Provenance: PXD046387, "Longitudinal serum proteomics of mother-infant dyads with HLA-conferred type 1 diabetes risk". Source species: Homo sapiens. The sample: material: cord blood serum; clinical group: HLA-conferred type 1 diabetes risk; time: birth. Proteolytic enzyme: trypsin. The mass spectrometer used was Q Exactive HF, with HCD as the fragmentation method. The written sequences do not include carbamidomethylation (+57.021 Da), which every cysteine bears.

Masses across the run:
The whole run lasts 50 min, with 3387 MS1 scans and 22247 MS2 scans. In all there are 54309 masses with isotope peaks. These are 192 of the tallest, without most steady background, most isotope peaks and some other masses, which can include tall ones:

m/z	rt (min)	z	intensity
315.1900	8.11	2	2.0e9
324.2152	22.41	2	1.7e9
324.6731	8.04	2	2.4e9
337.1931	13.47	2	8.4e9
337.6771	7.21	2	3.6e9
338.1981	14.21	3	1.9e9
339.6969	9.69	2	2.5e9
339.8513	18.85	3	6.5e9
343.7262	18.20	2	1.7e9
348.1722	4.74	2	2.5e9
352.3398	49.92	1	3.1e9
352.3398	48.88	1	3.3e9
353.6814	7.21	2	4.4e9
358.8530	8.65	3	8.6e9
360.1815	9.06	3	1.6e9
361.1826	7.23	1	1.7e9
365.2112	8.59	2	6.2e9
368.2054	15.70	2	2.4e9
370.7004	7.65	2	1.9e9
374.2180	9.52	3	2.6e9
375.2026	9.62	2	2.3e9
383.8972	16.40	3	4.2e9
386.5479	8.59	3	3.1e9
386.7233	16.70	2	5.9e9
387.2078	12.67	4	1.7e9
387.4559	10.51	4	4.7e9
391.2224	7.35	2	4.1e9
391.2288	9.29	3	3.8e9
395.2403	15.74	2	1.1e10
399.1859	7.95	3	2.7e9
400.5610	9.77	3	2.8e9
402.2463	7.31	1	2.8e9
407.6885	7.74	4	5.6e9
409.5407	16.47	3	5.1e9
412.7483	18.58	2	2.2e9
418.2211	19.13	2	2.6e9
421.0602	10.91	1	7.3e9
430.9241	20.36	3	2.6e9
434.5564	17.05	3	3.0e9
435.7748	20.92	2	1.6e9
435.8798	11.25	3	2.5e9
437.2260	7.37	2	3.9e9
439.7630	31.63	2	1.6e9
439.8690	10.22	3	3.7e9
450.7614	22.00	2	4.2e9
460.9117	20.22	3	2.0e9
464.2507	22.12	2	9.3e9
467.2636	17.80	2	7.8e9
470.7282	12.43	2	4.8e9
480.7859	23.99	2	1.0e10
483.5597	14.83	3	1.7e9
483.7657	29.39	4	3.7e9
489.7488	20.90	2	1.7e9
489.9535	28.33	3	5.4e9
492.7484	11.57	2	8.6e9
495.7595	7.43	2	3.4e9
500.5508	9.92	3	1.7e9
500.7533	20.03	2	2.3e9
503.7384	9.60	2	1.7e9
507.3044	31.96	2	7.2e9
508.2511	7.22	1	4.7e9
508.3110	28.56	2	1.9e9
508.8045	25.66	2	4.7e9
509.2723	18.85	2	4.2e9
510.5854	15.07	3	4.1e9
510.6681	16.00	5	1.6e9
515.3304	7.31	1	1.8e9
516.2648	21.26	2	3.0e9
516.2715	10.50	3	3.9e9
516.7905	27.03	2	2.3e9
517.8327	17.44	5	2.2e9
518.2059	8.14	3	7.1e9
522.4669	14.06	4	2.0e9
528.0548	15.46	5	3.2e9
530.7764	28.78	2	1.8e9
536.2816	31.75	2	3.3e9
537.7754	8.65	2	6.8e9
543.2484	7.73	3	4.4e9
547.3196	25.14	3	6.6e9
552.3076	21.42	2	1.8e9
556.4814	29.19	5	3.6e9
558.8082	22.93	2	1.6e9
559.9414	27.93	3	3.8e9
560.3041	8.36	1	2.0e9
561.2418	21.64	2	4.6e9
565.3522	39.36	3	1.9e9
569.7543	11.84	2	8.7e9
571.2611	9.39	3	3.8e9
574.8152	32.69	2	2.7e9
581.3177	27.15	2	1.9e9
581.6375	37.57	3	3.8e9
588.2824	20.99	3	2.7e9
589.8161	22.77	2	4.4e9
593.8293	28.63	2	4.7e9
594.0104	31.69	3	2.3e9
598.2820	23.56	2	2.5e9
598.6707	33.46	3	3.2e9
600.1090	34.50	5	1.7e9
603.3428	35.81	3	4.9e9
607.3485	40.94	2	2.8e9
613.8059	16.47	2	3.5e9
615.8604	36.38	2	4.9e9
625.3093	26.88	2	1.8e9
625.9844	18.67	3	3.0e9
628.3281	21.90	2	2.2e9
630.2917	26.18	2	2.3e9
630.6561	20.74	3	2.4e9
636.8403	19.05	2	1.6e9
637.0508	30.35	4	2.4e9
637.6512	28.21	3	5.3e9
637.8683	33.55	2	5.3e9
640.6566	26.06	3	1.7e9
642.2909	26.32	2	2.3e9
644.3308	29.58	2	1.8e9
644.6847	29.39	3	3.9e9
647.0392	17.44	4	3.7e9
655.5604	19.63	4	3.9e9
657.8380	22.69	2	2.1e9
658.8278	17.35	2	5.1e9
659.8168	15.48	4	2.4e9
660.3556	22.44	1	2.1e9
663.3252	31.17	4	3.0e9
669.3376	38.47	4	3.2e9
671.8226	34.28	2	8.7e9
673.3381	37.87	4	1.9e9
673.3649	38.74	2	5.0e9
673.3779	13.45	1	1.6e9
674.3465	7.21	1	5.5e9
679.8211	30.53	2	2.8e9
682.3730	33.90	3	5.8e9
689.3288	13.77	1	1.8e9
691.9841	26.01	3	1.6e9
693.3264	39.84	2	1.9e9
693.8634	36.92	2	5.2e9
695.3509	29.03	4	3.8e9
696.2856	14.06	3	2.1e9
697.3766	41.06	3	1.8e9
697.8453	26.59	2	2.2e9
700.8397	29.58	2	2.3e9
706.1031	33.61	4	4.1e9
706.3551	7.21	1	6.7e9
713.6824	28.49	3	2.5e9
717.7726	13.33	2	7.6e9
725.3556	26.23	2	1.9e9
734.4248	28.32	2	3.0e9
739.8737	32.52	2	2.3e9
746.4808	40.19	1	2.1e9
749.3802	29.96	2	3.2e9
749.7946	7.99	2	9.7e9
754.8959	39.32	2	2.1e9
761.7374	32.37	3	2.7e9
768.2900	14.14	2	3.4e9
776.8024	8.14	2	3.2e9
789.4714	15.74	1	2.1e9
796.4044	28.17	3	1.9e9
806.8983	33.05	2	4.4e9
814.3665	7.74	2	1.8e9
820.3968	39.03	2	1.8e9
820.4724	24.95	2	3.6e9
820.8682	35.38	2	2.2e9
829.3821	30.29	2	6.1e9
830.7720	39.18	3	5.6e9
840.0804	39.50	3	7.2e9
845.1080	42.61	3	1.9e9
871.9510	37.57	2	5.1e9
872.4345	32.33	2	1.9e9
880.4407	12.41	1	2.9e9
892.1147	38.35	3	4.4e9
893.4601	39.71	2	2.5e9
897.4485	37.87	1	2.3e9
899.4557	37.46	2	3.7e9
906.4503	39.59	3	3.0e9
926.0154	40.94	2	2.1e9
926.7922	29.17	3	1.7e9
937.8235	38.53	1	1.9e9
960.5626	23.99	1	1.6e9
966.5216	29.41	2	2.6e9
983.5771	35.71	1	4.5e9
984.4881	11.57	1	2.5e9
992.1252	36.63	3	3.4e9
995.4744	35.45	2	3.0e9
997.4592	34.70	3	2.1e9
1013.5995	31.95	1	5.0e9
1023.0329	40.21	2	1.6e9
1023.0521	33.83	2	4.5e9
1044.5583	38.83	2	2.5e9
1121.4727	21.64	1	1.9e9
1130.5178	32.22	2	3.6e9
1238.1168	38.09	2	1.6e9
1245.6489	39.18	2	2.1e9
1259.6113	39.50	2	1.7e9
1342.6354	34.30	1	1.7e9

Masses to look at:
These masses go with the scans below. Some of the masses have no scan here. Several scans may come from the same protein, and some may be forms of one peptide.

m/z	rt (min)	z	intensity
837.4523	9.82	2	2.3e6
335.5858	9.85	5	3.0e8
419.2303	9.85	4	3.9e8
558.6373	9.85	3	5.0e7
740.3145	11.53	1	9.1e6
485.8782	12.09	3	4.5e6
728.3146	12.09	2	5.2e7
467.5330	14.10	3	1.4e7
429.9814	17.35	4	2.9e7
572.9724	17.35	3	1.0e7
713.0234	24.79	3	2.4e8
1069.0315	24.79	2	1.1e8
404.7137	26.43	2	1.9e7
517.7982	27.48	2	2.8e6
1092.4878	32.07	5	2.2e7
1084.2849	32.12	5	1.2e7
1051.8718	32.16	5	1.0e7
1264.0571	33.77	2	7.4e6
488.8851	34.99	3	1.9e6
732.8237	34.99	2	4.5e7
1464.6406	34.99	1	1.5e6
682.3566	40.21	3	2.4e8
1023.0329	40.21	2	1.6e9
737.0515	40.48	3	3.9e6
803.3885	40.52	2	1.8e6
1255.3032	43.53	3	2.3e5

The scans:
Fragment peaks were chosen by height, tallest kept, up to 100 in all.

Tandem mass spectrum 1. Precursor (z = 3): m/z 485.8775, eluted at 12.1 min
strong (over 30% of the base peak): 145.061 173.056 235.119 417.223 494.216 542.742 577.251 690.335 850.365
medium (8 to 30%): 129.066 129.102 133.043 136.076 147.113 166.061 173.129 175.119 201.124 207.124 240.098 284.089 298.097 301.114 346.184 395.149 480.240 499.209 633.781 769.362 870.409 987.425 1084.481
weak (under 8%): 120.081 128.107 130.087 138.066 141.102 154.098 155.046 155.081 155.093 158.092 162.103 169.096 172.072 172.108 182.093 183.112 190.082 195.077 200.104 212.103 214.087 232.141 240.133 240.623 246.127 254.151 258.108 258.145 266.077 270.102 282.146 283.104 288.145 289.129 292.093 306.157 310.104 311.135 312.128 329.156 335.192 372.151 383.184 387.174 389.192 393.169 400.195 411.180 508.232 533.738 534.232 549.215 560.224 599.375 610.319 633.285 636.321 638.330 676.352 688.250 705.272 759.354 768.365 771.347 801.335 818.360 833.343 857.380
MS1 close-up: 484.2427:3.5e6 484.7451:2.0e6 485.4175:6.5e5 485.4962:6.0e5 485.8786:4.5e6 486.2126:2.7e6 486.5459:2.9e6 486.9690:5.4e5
Rank 1: [+43.0058]-EQAPHCICANGR (90%)
Source protein: Alpha-2-macroglobulin (A2M, P01023)
What each peak is: Imm-C(cam) (133.043), internal AP-CO (141.102), a1 (145.061), y1-NH3 (158.092), internal AP (169.096), internal NG (172.072), internal QA-CO (172.108), b1 (173.056), y1 (175.119), internal QA (200.104), internal PH-CO (207.124), y2 (232.141), internal PH (235.119), internal HC-CO (270.102), b2-H2O (283.104), b2-NH3 (284.089), y5++ (289.129), internal HC (298.097), b2 (301.114), internal APH (306.157), y3-NH3 (329.156), y3 (346.184), b3 (372.151), internal PHC (395.149), y4-NH3 (400.195), internal HCI (411.180), y4 (417.223), y8++ (494.216), internal PHCI (508.232), y9-NH3++ (534.232), y9++ (542.742), y5-NH3 (560.224), y5 (577.251), y11-NH3++ (633.781), y6 (690.335), y7-NH3 (833.343), y7 (850.365), y8 (987.425), y9 (1084.481)

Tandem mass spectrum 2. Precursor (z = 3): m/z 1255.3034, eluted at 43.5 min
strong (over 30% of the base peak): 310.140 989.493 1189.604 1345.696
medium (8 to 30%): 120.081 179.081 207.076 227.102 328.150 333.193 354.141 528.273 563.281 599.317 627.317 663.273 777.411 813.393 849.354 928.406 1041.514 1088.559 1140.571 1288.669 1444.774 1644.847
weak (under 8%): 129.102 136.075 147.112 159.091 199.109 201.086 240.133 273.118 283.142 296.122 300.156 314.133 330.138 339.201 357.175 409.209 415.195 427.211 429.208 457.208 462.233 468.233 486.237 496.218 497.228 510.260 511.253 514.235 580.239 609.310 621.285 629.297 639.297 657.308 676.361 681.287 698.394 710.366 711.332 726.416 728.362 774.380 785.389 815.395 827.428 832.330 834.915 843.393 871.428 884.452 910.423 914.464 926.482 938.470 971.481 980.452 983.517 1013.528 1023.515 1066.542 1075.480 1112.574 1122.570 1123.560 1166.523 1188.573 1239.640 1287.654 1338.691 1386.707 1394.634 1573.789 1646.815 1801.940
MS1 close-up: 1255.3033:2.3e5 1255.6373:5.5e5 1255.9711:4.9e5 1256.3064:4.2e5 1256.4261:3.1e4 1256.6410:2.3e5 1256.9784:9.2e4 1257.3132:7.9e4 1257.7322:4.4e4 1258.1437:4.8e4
Rank 1: [+43.0058]-YFPETWIWDLVVVNSAGVAEVGVTVPDTITEWK (90%)
Source protein: Alpha-2-macroglobulin (A2M, P01023)
What each peak is: Imm-F (120.081), y1-H2O (129.102), Imm-Y (136.075), y1 (147.112), Imm-W (159.091), a1 (179.081), internal PE-CO (199.109), internal AE (201.086), b1 (207.076), internal PE (227.102), internal NSA (273.118), internal PDT-H2O (296.122), internal VAE (300.156), internal PET-H2O (310.140), internal PDT (314.133), internal PET (328.150), internal NSAG (330.138), y2 (333.193), b2 (354.141), internal GVAE (357.175), internal IWD (415.195), y3 (462.233), y8-H2O++ (486.237), y4 (563.281), b4 (580.239), internal PDTITE (657.308), b5-H2O (663.273), y5 (676.361), b5 (681.287), y6 (777.411), internal PETWIW (813.393), b6-H2O (849.354), y8-H2O (971.481), b7 (980.452), y8 (989.493), y9 (1088.559), b8 (1166.523), y10 (1189.604), y11 (1288.669), y12 (1345.696), b10 (1394.634), y13 (1444.774), y14 (1573.789), y15 (1644.847)

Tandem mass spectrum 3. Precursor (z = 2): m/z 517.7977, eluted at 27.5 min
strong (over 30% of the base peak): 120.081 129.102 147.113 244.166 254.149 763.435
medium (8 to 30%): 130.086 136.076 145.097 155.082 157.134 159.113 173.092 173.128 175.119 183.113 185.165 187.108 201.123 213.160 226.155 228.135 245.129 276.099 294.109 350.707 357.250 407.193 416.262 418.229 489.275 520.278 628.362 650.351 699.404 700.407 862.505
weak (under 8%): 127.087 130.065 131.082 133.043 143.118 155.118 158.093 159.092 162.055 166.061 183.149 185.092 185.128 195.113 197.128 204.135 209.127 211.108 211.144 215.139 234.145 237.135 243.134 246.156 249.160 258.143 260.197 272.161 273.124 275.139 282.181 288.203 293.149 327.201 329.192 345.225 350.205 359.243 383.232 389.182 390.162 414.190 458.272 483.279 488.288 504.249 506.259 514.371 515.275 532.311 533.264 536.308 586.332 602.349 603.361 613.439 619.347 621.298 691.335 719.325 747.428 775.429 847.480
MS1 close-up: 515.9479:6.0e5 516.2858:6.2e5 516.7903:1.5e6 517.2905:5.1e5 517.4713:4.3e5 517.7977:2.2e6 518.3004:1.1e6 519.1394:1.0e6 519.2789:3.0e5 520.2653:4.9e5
Rank 1: no confident match

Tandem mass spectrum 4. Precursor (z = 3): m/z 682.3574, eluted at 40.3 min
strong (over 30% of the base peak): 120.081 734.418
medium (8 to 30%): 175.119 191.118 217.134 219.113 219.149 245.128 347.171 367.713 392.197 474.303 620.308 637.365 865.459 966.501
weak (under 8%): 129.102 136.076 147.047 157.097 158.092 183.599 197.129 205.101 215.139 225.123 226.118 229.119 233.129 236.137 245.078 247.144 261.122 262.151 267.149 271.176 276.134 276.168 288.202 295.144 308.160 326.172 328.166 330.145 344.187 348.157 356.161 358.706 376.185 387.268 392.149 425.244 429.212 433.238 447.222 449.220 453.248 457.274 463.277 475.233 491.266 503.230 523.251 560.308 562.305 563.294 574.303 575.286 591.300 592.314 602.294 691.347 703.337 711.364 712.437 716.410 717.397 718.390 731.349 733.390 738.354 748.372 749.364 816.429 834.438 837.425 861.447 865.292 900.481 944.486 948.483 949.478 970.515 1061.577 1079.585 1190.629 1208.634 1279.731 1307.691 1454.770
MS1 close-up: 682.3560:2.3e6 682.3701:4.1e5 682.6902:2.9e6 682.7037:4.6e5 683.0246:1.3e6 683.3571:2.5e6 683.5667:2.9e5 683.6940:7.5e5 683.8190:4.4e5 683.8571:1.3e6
Rank 1: AFQPFFVELTMPYSVIR (99%)
Source protein: Alpha-2-macroglobulin (A2M, P01023) (or a close relative)
What each peak is: Imm-F (120.081), Imm-Y (136.076), y1-NH3 (158.092), y1 (175.119), a2 (191.118), internal LT-H2O (197.129), internal LT (215.139), internal PF-CO (217.134), b2 (219.113), internal FV-CO (219.149), internal QP (226.118), internal VE (229.119), internal PY-CO (233.129), internal PF (245.128), internal FV (247.144), internal PY (261.122), internal FF-CO (267.149), y2-NH3 (271.176), internal FQ (276.134), y2 (288.202), internal FF (295.144), b3-NH3 (330.145), b3 (347.171), internal PYS (348.157), y6-H2O++ (358.706), y6++ (367.713), internal FVE (376.185), y3 (387.268), internal PFF (392.197), y7++ (433.238), internal PYSV (447.222), y4-NH3 (457.274), y4 (474.303), internal PFFV (491.266), internal FFVE (523.251), internal PYSVI (560.308), a5 (563.294), b5 (591.300), internal PFFVE (620.308), y5 (637.365), y6-H2O (716.410), y6-NH3 (717.397), internal PFFVEL (733.390), y6 (734.418), b6 (738.354), b7 (837.425), y7 (865.459), y8-NH3 (949.478), y8 (966.501), y9-H2O (1061.577), y9 (1079.585), y10-H2O (1190.629), y10 (1208.634), y11 (1307.691), y12 (1454.770)

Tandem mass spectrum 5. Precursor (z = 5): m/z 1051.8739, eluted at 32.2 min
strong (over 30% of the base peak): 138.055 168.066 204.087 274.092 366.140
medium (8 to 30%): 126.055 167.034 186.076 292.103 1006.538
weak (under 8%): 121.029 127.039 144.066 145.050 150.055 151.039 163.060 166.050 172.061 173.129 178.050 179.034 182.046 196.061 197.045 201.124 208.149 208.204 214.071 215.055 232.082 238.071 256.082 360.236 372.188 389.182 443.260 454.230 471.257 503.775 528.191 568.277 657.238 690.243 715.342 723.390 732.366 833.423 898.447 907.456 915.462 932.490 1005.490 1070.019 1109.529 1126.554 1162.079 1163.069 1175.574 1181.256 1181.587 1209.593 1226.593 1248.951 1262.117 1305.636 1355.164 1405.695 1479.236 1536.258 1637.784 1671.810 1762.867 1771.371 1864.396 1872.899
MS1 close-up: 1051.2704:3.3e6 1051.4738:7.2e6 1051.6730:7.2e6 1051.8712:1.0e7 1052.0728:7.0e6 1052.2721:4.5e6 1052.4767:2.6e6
Rank 1: SLGNVNFTVSAEALESQELCGTEVPSVPEHGRK plus an N-glycan near 1712 Da; its composition is open, taking the precursor as the M+2 isotope peak (90%)
Source protein: Alpha-2-macroglobulin (A2M, P01023)
What each peak is: HexNAc fragment oxonium (138.055), HexNAc fragment oxonium (144.066), HexNAc-2H2O oxonium (168.066), a2 (173.129), HexNAc-H2O oxonium (186.076), b2 (201.124), HexNAc oxonium (204.087), y3 (360.236), HexHexNAc oxonium (366.140), b4 (372.188), a5 (443.260), b5-NH3 (454.230), b5 (471.257), y9++ (503.775), Hex2HexNAc oxonium (528.191), b6-NH3 (568.277), b7-NH3 (715.342), y6 (723.390), b7 (732.366), b8 (833.423), b9-NH3 (915.462), b9 (932.490), y18++ (1005.490), y9 (1006.538), y19++ (1070.019), y20++ (1126.554), y21++ (1162.079), Y0+++ (1181.256), Y0+++ 13C (1181.587), y22++ (1226.593), Y1+++ (1248.951), y23++ (1262.117), y24++ (1305.636), y25++ (1355.164), y26++ (1405.695), y27++ (1479.236), y28++ (1536.258), Y0++ (1771.371), Y1++ (1872.899)

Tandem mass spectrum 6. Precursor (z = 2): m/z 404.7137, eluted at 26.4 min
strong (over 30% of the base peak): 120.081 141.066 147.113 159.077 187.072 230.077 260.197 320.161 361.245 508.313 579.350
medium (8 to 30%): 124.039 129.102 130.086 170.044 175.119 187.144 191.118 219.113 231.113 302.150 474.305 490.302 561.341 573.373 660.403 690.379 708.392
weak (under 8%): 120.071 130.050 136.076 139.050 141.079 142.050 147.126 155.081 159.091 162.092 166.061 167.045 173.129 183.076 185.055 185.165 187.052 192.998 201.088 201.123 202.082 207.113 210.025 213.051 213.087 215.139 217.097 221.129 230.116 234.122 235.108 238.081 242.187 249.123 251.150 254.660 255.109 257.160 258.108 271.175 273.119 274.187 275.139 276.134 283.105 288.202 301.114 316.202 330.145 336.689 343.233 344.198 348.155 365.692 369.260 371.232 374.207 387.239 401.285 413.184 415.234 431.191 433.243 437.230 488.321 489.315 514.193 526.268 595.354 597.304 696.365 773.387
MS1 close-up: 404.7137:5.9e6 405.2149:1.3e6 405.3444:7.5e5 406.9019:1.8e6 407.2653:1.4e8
Rank 1: [+43.0058]-GEAFTLK (85%)
Source protein: Alpha-2-macroglobulin (A2M, P01023)
What each peak is: Imm-F (120.081), y1-H2O (129.102), y1-NH3 (130.086), y1 (147.113), internal EA-H2O (183.076), internal TL-CO (187.144), internal AF-CO (191.118), internal EA (201.088), a2 (202.082), internal TL (215.139), internal AF (219.113), internal FT-CO (221.129), b2 (230.077), internal FT-H2O (231.113), y2-H2O (242.187), internal FT (249.123), y4++ (254.660), y2 (260.197), a3 (273.119), b3-H2O (283.105), b3 (301.114), internal AFT-H2O (302.150), internal AFT (320.161), internal EAF-H2O (330.145), y3-H2O (343.233), internal EAF (348.155), y3 (361.245), internal AFTL (433.243), y4-H2O (490.302), y4 (508.313), y5-H2O (561.341), y5 (579.350), y6-H2O (690.379), y6 (708.392)

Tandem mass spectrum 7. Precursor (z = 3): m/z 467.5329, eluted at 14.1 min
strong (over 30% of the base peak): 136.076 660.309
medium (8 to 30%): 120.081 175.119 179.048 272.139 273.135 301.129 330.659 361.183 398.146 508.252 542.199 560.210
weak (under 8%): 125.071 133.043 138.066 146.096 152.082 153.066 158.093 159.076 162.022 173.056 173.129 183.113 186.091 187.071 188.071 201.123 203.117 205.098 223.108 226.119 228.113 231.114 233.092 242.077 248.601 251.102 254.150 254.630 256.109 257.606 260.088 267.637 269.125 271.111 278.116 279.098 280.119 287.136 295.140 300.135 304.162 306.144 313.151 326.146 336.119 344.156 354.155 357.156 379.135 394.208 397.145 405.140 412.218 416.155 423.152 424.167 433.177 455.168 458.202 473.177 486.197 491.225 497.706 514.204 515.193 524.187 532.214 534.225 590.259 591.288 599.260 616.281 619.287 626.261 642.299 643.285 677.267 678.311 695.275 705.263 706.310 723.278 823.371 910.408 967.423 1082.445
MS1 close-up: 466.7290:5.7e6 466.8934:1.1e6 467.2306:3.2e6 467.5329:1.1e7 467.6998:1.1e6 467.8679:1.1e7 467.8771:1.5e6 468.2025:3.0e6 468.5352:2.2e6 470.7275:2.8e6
Rank 1: no confident match

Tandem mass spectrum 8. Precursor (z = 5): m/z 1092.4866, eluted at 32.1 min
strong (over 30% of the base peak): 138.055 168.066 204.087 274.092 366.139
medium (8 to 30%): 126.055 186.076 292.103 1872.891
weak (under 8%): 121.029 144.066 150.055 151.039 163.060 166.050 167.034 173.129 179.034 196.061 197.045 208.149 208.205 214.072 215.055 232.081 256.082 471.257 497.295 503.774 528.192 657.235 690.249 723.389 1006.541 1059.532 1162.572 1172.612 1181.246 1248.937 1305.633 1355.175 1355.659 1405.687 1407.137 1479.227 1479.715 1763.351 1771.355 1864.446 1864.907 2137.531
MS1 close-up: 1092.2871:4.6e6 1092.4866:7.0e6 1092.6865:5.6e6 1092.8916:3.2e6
Rank 1: SLGNVNFTVSAEALESQELCGTEVPSVPEHGRK, glycosylated (about 1915 Da of glycan, composition uncertain), taking the precursor as the M+2 isotope peak (90%)
Source protein: Alpha-2-macroglobulin (A2M, P01023)
What each peak is: HexNAc fragment oxonium (138.055), HexNAc fragment oxonium (144.066), HexNAc-2H2O oxonium (168.066), a2 (173.129), HexNAc-H2O oxonium (186.076), HexNAc oxonium (204.087), HexHexNAc oxonium (366.139), b5 (471.257), y4 (497.295), y9++ (503.774), Hex2HexNAc oxonium (528.192), y6 (723.389), y9 (1006.541), Y0+++ (1181.246), Y1+++ (1248.937), y24++ (1305.633), y25++ (1355.175), y26++ (1405.687), y27++ (1479.227), Y0++ (1771.355), Y1++ (1872.891)

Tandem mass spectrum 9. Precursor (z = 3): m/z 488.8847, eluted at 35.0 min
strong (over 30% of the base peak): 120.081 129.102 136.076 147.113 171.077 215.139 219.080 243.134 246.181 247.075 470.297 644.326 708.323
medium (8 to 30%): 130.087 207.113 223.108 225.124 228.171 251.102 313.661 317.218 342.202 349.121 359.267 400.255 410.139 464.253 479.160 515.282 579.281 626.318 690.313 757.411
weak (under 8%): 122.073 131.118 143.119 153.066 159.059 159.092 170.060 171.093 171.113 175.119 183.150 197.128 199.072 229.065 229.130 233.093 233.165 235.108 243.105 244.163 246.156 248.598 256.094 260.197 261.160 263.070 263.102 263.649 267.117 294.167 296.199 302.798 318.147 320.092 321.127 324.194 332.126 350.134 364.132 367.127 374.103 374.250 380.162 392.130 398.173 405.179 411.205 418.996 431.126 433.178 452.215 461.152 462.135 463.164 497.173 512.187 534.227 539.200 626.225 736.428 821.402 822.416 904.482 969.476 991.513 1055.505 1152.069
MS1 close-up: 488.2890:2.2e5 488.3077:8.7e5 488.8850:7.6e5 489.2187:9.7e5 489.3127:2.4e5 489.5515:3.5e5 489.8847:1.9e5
Rank 1: DMYSFLEDM[+15.9949]GLK (99%)
Source protein: Alpha-2-macroglobulin (A2M, P01023)
What each peak is: Imm-F (120.081), y1-H2O (129.102), y1-NH3 (130.087), Imm-Y (136.076), y1 (147.113), a2 (219.080), b2-H2O (229.065), b2 (247.075), y2 (260.197), y3 (317.218), internal M[+15.9949]GL (318.147), internal DM[+15.9949]G (320.092), internal YSF-H2O (380.162), b3-H2O (392.130), internal YSF (398.173), y4-CH4SO (400.255), b3 (410.139), y7++ (411.205), internal DM[+15.9949]GL (433.178), y4 (464.253), b4-H2O (479.160), b4 (497.173), y5-CH4SO (515.282), y5 (579.281), b5-H2O (626.225), y6-CH4SO (644.326), y6-H2O (690.313), y6 (708.323), y7-CH4SO (757.411), y7 (821.402), y8-CH4SO (904.482), y9-CH4SO (991.513), y9 (1055.505)

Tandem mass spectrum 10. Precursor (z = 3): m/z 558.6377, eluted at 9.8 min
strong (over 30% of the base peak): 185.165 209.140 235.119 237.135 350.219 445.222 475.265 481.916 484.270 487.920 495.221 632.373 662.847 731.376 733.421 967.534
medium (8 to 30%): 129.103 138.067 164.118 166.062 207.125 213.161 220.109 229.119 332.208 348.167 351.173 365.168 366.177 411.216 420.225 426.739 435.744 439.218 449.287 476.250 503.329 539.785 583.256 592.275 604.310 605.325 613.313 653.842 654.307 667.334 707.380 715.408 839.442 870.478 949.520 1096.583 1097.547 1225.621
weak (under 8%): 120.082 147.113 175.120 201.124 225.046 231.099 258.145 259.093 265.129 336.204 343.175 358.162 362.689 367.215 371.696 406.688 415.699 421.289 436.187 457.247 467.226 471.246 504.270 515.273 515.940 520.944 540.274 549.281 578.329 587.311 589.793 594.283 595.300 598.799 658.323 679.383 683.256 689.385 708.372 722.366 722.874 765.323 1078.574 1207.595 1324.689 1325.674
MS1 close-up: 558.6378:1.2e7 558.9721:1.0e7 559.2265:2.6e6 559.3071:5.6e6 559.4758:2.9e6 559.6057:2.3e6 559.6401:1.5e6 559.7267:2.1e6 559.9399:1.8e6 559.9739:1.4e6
Rank 1: LVHVEEPHTETVRK (99%)
Source protein: Alpha-2-macroglobulin (A2M, P01023)
What each peak is: y1-H2O (129.103), y1 (147.113), a2 (185.165), internal TV (201.124), internal PH-CO (207.125), internal VH-CO (209.140), b2 (213.161), internal VE (229.119), internal TE (231.099), internal PH (235.119), internal VH (237.135), internal EE (259.093), b3-H2O (332.208), internal VHV (336.204), internal HVE-H2O (348.167), b3 (350.219), internal VEE (358.162), internal HVE (366.177), y6++ (367.215), a4 (421.289), y7-H2O++ (426.739), y7++ (435.744), b4 (449.287), b8++ (471.246), y8-H2O++ (475.265), y8++ (484.270), y12+++ (487.920), internal HVEE (495.221), y4 (503.329), y13+++ (520.944), y9-H2O++ (539.785), y9-NH3++ (540.274), b5 (578.329), y10-H2O++ (604.310), y10++ (613.313), y5 (632.373), y11-H2O++ (653.842), y11++ (662.847), a6 (679.383), b6 (707.380), y6-H2O (715.408), y12-H2O++ (722.366), y12-H2O++ 13C (722.874), y12++ (731.376), y6 (733.421), y7 (870.478), y8-H2O (949.520), y8 (967.534), y9-H2O (1078.574), y9 (1096.583), y10 (1225.621), y11 (1324.689)

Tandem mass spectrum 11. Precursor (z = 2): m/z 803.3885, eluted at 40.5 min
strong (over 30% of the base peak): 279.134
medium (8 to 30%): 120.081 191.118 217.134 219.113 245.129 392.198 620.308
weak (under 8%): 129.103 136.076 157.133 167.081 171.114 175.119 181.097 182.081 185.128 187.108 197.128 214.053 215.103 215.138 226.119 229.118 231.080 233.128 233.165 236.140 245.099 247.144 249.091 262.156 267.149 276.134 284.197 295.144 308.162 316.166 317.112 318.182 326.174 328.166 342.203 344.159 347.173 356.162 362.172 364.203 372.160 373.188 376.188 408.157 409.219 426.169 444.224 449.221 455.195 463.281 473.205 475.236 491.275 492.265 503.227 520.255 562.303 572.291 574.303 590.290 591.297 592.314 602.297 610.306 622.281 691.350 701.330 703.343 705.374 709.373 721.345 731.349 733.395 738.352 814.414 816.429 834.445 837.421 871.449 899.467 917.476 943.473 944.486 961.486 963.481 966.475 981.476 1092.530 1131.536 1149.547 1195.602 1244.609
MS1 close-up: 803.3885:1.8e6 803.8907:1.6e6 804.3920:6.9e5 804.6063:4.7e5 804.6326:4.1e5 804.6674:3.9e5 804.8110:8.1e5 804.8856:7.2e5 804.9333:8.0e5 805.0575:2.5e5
Compared with scan 4, the neutral mass is about 439.29 Da lighter. Shared peaks include scan 4's b2, b3, b5, b6 and b7. Shifted by that mass: that scan's y7 to 426.169 (y3 here).
Rank 1: AFQPFFVELTM[+15.9949]PY (99%)
Source protein: Alpha-2-macroglobulin (A2M, P01023) (or a close relative)
What each peak is: Imm-F (120.081), Imm-Y (136.076), y1 (182.081), a2 (191.118), internal LT-H2O (197.128), internal LT (215.138), internal PF-CO (217.134), b2 (219.113), internal QP (226.119), internal VE (229.118), internal TM[+15.9949]-H2O (231.080), internal PF (245.129), internal FV (247.144), internal TM[+15.9949] (249.091), internal FF-CO (267.149), internal FQ (276.134), y2 (279.134), internal FF (295.144), internal VEL (342.203), b3 (347.173), y3-CH4SO (362.172), internal FQP (373.188), internal FVE (376.188), internal PFF (392.198), y3-H2O (408.157), y3 (426.169), b4 (444.224), internal FQPF (520.255), b5 (591.297), internal PFFVE (620.308), y5-H2O (622.281), b6-NH3 (721.345), internal PFFVEL (733.395), b6 (738.352), b7 (837.421), b8 (966.475), y10-CH4SO (1195.602)

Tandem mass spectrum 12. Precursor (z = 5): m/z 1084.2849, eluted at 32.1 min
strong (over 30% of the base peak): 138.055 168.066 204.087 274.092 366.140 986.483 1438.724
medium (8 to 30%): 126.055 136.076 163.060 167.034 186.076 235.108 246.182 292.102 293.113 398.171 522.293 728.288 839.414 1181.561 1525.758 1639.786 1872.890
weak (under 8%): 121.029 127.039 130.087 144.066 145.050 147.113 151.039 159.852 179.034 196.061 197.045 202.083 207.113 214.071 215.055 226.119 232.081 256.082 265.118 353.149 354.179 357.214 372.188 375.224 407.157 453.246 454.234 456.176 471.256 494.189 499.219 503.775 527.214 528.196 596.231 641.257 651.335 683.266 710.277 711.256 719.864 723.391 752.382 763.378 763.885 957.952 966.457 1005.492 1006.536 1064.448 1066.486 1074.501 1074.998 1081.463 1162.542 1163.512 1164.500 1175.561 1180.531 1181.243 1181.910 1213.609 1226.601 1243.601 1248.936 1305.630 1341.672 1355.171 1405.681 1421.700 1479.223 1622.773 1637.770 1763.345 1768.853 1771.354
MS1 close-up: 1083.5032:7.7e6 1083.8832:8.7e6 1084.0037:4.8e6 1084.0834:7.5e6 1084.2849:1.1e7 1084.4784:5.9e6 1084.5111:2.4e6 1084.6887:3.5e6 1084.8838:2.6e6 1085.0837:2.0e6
Rank 1: SLGNVNFTVSAEALESQELCGTEVPSVPEHGRK with an N-glycan of about 1874 Da, composition not settled, taking the precursor as the M+2 isotope peak (90%)
Source protein: Alpha-2-macroglobulin (A2M, P01023)
What each peak is: y1-NH3 (130.087), HexNAc fragment oxonium (138.055), HexNAc fragment oxonium (144.066), y1 (147.113), HexNAc-2H2O oxonium (168.066), HexNAc-H2O oxonium (186.076), HexNAc oxonium (204.087), b4-H2O (354.179), HexHexNAc oxonium (366.140), b4 (372.188), b5-H2O (453.246), b5-NH3 (454.234), b5 (471.256), y9++ (503.775), Hex2HexNAc oxonium (528.196), y6 (723.391), y27+++ (986.483), y18++ (1005.492), y9 (1006.536), Y0+++ (1181.243), y22++ (1226.601), Y1+++ (1248.936), y24++ (1305.630), y25++ (1355.171), y26++ (1405.681), y27++ (1479.223), Y0++ (1771.354), Y1++ (1872.890)

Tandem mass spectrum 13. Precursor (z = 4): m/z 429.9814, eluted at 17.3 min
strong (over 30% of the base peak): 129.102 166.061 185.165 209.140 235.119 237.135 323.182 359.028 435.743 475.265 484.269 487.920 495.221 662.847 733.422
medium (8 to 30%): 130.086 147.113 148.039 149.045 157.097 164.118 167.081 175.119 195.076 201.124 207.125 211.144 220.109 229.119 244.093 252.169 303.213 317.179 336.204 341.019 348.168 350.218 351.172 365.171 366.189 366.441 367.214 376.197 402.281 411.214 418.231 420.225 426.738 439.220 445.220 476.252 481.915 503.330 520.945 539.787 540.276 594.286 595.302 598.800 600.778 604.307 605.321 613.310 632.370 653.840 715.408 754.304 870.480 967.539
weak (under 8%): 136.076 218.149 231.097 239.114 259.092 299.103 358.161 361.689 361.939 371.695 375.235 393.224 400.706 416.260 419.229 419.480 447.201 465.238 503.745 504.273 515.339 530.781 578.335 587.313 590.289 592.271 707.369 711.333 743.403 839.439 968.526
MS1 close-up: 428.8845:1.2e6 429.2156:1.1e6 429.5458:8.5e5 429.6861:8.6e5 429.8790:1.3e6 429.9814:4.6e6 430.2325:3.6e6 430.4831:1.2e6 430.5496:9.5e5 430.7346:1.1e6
Relative to scan 10, the neutral mass is about 43.01 Da heavier. Shared peaks include scan 10's y7, y7++, y8, y8++, y10++, y11++, y12+++ and y13+++. Moved by the same mass: scan 10's b3 to 393.224.
Rank 1: [+43.0058]-LVHVEEPHTETVRK (85%)
Source protein: Alpha-2-macroglobulin (A2M, P01023)
What each peak is: a1 (129.102), y1-NH3 (130.086), y1 (147.113), b1 (157.097), internal TV (201.124), internal PH-CO (207.125), internal VH-CO (209.140), internal VE (229.119), internal TE (231.097), internal PH (235.119), internal VH (237.135), internal HT (239.114), y4++ (252.169), internal EE (259.092), y2 (303.213), y8+++ (323.182), internal VHV (336.204), internal VEE (358.161), y12++++ (366.189), y12++++ 13C (366.441), y6++ (367.214), b3 (393.224), y3 (402.281), y7-H2O++ (426.738), y7++ (435.743), y8-H2O++ (475.265), y8++ (484.269), y12+++ (487.920), internal HVEE (495.221), y4 (503.330), y13+++ (520.945), y9-H2O++ (539.787), y9-NH3++ (540.276), y10-H2O++ (604.307), y10++ (613.310), y5 (632.370), y11-H2O++ (653.840), y11++ (662.847), y6-H2O (715.408), y6 (733.422), y7 (870.480), y8 (967.539)

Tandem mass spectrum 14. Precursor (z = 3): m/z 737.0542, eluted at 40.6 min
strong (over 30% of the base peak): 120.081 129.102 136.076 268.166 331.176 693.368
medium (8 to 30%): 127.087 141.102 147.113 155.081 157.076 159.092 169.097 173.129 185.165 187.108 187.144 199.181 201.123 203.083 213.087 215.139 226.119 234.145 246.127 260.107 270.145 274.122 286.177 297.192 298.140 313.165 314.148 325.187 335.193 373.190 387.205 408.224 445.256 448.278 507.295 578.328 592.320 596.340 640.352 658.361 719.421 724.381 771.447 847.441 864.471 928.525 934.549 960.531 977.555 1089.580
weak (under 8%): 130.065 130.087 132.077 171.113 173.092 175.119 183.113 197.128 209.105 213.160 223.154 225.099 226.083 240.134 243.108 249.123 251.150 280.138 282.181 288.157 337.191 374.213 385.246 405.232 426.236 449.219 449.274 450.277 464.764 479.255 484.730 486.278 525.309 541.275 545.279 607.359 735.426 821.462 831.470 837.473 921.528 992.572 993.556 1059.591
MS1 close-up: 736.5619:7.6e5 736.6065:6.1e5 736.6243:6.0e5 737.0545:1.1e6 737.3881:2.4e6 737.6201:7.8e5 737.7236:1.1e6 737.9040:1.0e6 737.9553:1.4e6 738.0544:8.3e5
Rank 1: NQGNTWLTAFVLK[+43.0058]TFAQAR (40%)
Source protein: Alpha-2-macroglobulin (A2M, P01023) (or a close relative), if the peptide is right
What each peak is: Imm-F (120.081), Imm-W (159.092), y1 (175.119), b2-H2O (225.099), b2-NH3 (226.083), b2 (243.108), internal LTA-H2O (268.166), internal LTA (286.177), y3 (374.213), y4 (445.256), y5 (592.320), y6 (693.368), y7-NH3 (847.441), y7 (864.471), y8-NH3 (960.531), y8 (977.555), y9-NH3 (1059.591)

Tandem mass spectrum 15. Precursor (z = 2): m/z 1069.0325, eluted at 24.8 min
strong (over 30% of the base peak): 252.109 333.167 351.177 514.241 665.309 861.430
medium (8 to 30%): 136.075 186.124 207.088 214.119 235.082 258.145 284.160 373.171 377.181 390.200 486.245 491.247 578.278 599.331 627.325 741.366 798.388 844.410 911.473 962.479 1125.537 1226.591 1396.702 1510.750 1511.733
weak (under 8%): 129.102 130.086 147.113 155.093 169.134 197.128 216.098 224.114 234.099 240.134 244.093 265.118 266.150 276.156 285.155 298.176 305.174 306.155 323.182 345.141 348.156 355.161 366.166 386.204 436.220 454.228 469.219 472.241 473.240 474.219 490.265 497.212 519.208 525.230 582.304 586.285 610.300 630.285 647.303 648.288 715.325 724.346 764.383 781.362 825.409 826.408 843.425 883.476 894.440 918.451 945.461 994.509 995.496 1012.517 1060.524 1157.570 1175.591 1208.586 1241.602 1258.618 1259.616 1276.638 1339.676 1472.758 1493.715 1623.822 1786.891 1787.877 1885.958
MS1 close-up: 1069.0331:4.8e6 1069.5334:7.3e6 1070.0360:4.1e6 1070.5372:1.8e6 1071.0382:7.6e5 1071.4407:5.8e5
Rank 1: HNVYINGITYTPVSSTNEK (95%)
Source protein: Alpha-2-macroglobulin (A2M, P01023)
What each peak is: y1-H2O (129.102), y1-NH3 (130.086), Imm-Y (136.075), y1 (147.113), internal PV-CO (169.134), internal NV-CO (186.124), internal PV (197.128), internal NV (214.119), internal TN (216.098), a2 (224.114), b2-H2O (234.099), b2-NH3 (235.082), internal NE (244.093), b2 (252.109), y2-H2O (258.145), internal TY (265.118), internal PVS-H2O (266.150), y2 (276.156), internal PVS (284.160), internal ING (285.155), internal TPV (298.176), a3 (323.182), b3-H2O (333.167), internal TNE (345.141), internal TYT-H2O (348.156), b3 (351.177), internal TYT (366.166), y3-NH3 (373.171), internal NVY (377.181), internal NGIT (386.204), y3 (390.200), internal PVSST (472.241), y4-H2O (473.240), y4-NH3 (474.219), a4 (486.245), internal NVYI (490.265), y4 (491.247), b4-NH3 (497.212), b4 (514.241), y5 (578.278), internal PVSSTN (586.285), a5 (599.331), b5-NH3 (610.300), b5 (627.325), y6-H2O (647.303), y6-NH3 (648.288), y6 (665.309), b6-NH3 (724.346), b6 (741.366), y7 (764.383), b7-NH3 (781.362), b7 (798.388), y8-H2O (843.425), y8-NH3 (844.410), y8 (861.430), a8 (883.476), b8-NH3 (894.440), b8 (911.473), y9-NH3 (945.461), y9 (962.479), b9-H2O (994.509), b9-NH3 (995.496), b9 (1012.517), precursor-NH3++ (1060.524), y10 (1125.537), b10-H2O (1157.570), b10 (1175.591), y11-H2O (1208.586), y11 (1226.591), b11-H2O (1258.618), b11-NH3 (1259.616), b11 (1276.638), y12 (1339.676), y13 (1396.702), b13 (1472.758), y14-NH3 (1493.715), y14 (1510.750), y15 (1623.822), y16 (1786.891), y17 (1885.958)

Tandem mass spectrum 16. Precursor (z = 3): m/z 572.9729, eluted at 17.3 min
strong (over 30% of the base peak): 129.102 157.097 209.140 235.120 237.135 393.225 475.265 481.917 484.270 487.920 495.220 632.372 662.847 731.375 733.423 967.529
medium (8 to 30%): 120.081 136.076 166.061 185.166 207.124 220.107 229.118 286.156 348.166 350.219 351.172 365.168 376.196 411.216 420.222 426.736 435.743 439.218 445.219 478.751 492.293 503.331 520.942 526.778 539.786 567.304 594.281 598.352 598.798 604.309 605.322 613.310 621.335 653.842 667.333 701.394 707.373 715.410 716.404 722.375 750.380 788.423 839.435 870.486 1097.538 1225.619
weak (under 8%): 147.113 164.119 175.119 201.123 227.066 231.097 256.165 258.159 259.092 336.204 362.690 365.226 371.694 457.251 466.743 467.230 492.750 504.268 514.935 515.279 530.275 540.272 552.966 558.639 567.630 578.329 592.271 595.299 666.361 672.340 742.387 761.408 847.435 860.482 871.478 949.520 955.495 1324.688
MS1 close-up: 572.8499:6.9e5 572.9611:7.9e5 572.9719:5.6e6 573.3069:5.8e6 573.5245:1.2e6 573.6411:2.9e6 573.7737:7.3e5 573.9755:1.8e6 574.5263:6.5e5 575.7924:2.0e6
The same neutral mass as scan 13, at another charge and at about the same time. Recurring here: scan 13's y7, y7++, y8, y8++, y10++, y11++, y12+++ and y13+++.
Rank 1: [+43.0058]-LVHVEEPHTETVRK (85%)
Source protein: Alpha-2-macroglobulin (A2M, P01023)
What each peak is: a1 (129.102), y1 (147.113), b1 (157.097), internal TV (201.123), internal PH-CO (207.124), internal VH-CO (209.140), internal VE (229.118), internal TE (231.097), internal PH (235.120), internal VH (237.135), b2 (256.165), internal EE (259.092), internal VHV (336.204), a3 (365.226), b3 (393.225), y7-H2O++ (426.736), y7++ (435.743), y8-H2O++ (475.265), y8++ (484.270), y12+++ (487.920), b4 (492.293), b8++ (492.750), internal HVEE (495.220), y4 (503.331), y13+++ (520.942), y9-H2O++ (539.786), y9-NH3++ (540.272), precursor-NH3+++ (567.304), y10-H2O++ (604.309), y10++ (613.310), b5 (621.335), y5 (632.372), y11-H2O++ (653.842), y11++ (662.847), y6-H2O (715.410), y12-H2O++ (722.375), y12++ (731.375), y6 (733.423), b6 (750.380), b7 (847.435), y7 (870.486), y8-H2O (949.520), y8 (967.529), y10 (1225.619), y11 (1324.688)

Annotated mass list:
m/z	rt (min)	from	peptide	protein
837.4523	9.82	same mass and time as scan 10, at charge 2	LVHVEEPHTETVRK	A2M
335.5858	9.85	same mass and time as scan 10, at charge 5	LVHVEEPHTETVRK	A2M
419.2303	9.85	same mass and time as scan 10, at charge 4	LVHVEEPHTETVRK	A2M
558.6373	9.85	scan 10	LVHVEEPHTETVRK	A2M
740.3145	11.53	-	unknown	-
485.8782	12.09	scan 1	[+43.0058]-EQAPHCICANGR	A2M
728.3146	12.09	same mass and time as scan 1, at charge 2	[+43.0058]-EQAPHCICANGR	A2M
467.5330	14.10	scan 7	unknown	-
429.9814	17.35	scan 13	[+43.0058]-LVHVEEPHTETVRK	A2M
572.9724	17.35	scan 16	[+43.0058]-LVHVEEPHTETVRK	A2M
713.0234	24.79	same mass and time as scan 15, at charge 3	HNVYINGITYTPVSSTNEK	A2M
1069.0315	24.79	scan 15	HNVYINGITYTPVSSTNEK	A2M
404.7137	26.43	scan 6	[+43.0058]-GEAFTLK	A2M
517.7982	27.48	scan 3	unknown	-
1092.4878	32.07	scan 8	SLGNVNFTVSAEALESQELCGTEVPSVPEHGRK with an N-glycan of about 1915 Da, composition not settled, taking the precursor as the M+2 isotope peak	A2M
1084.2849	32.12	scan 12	SLGNVNFTVSAEALESQELCGTEVPSVPEHGRK with an N-glycan of about 1874 Da, composition not settled, taking the precursor as the M+2 isotope peak	A2M
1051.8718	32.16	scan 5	SLGNVNFTVSAEALESQELCGTEVPSVPEHGRK carrying about 1712 Da of N-glycan of unsettled composition, taking the precursor as the M+2 isotope peak	A2M
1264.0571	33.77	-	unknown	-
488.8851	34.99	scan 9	DMYSFLEDM[+15.9949]GLK	A2M
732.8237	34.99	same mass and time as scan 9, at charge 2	DMYSFLEDM[+15.9949]GLK	A2M
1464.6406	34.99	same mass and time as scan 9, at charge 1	DMYSFLEDM[+15.9949]GLK	A2M
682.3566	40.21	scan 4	AFQPFFVELTMPYSVIR	A2M (or a close relative)
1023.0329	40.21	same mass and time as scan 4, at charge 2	AFQPFFVELTMPYSVIR	A2M (or a close relative)
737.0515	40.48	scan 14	NQGNTWLTAFVLK[+43.0058]TFAQAR (only a guess)	A2M (or a close relative), if the peptide is right
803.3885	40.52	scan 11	AFQPFFVELTM[+15.9949]PY	A2M (or a close relative)
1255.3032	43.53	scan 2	[+43.0058]-YFPETWIWDLVVVNSAGVAEVGVTVPDTITEWK	A2M

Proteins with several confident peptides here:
- Scans 1, 2, 4, 5, 6, 8, 9, 10, 11, 12, 13, 15 and 16: 9 peptides of Alpha-2-macroglobulin (A2M, P01023). These scans cover residues 646-676, 720-766, 788-811, 842-853 and 864-896 of its 1474 residues. 2 of the peptides could also come from a close relative. Scan 14 may belong here too.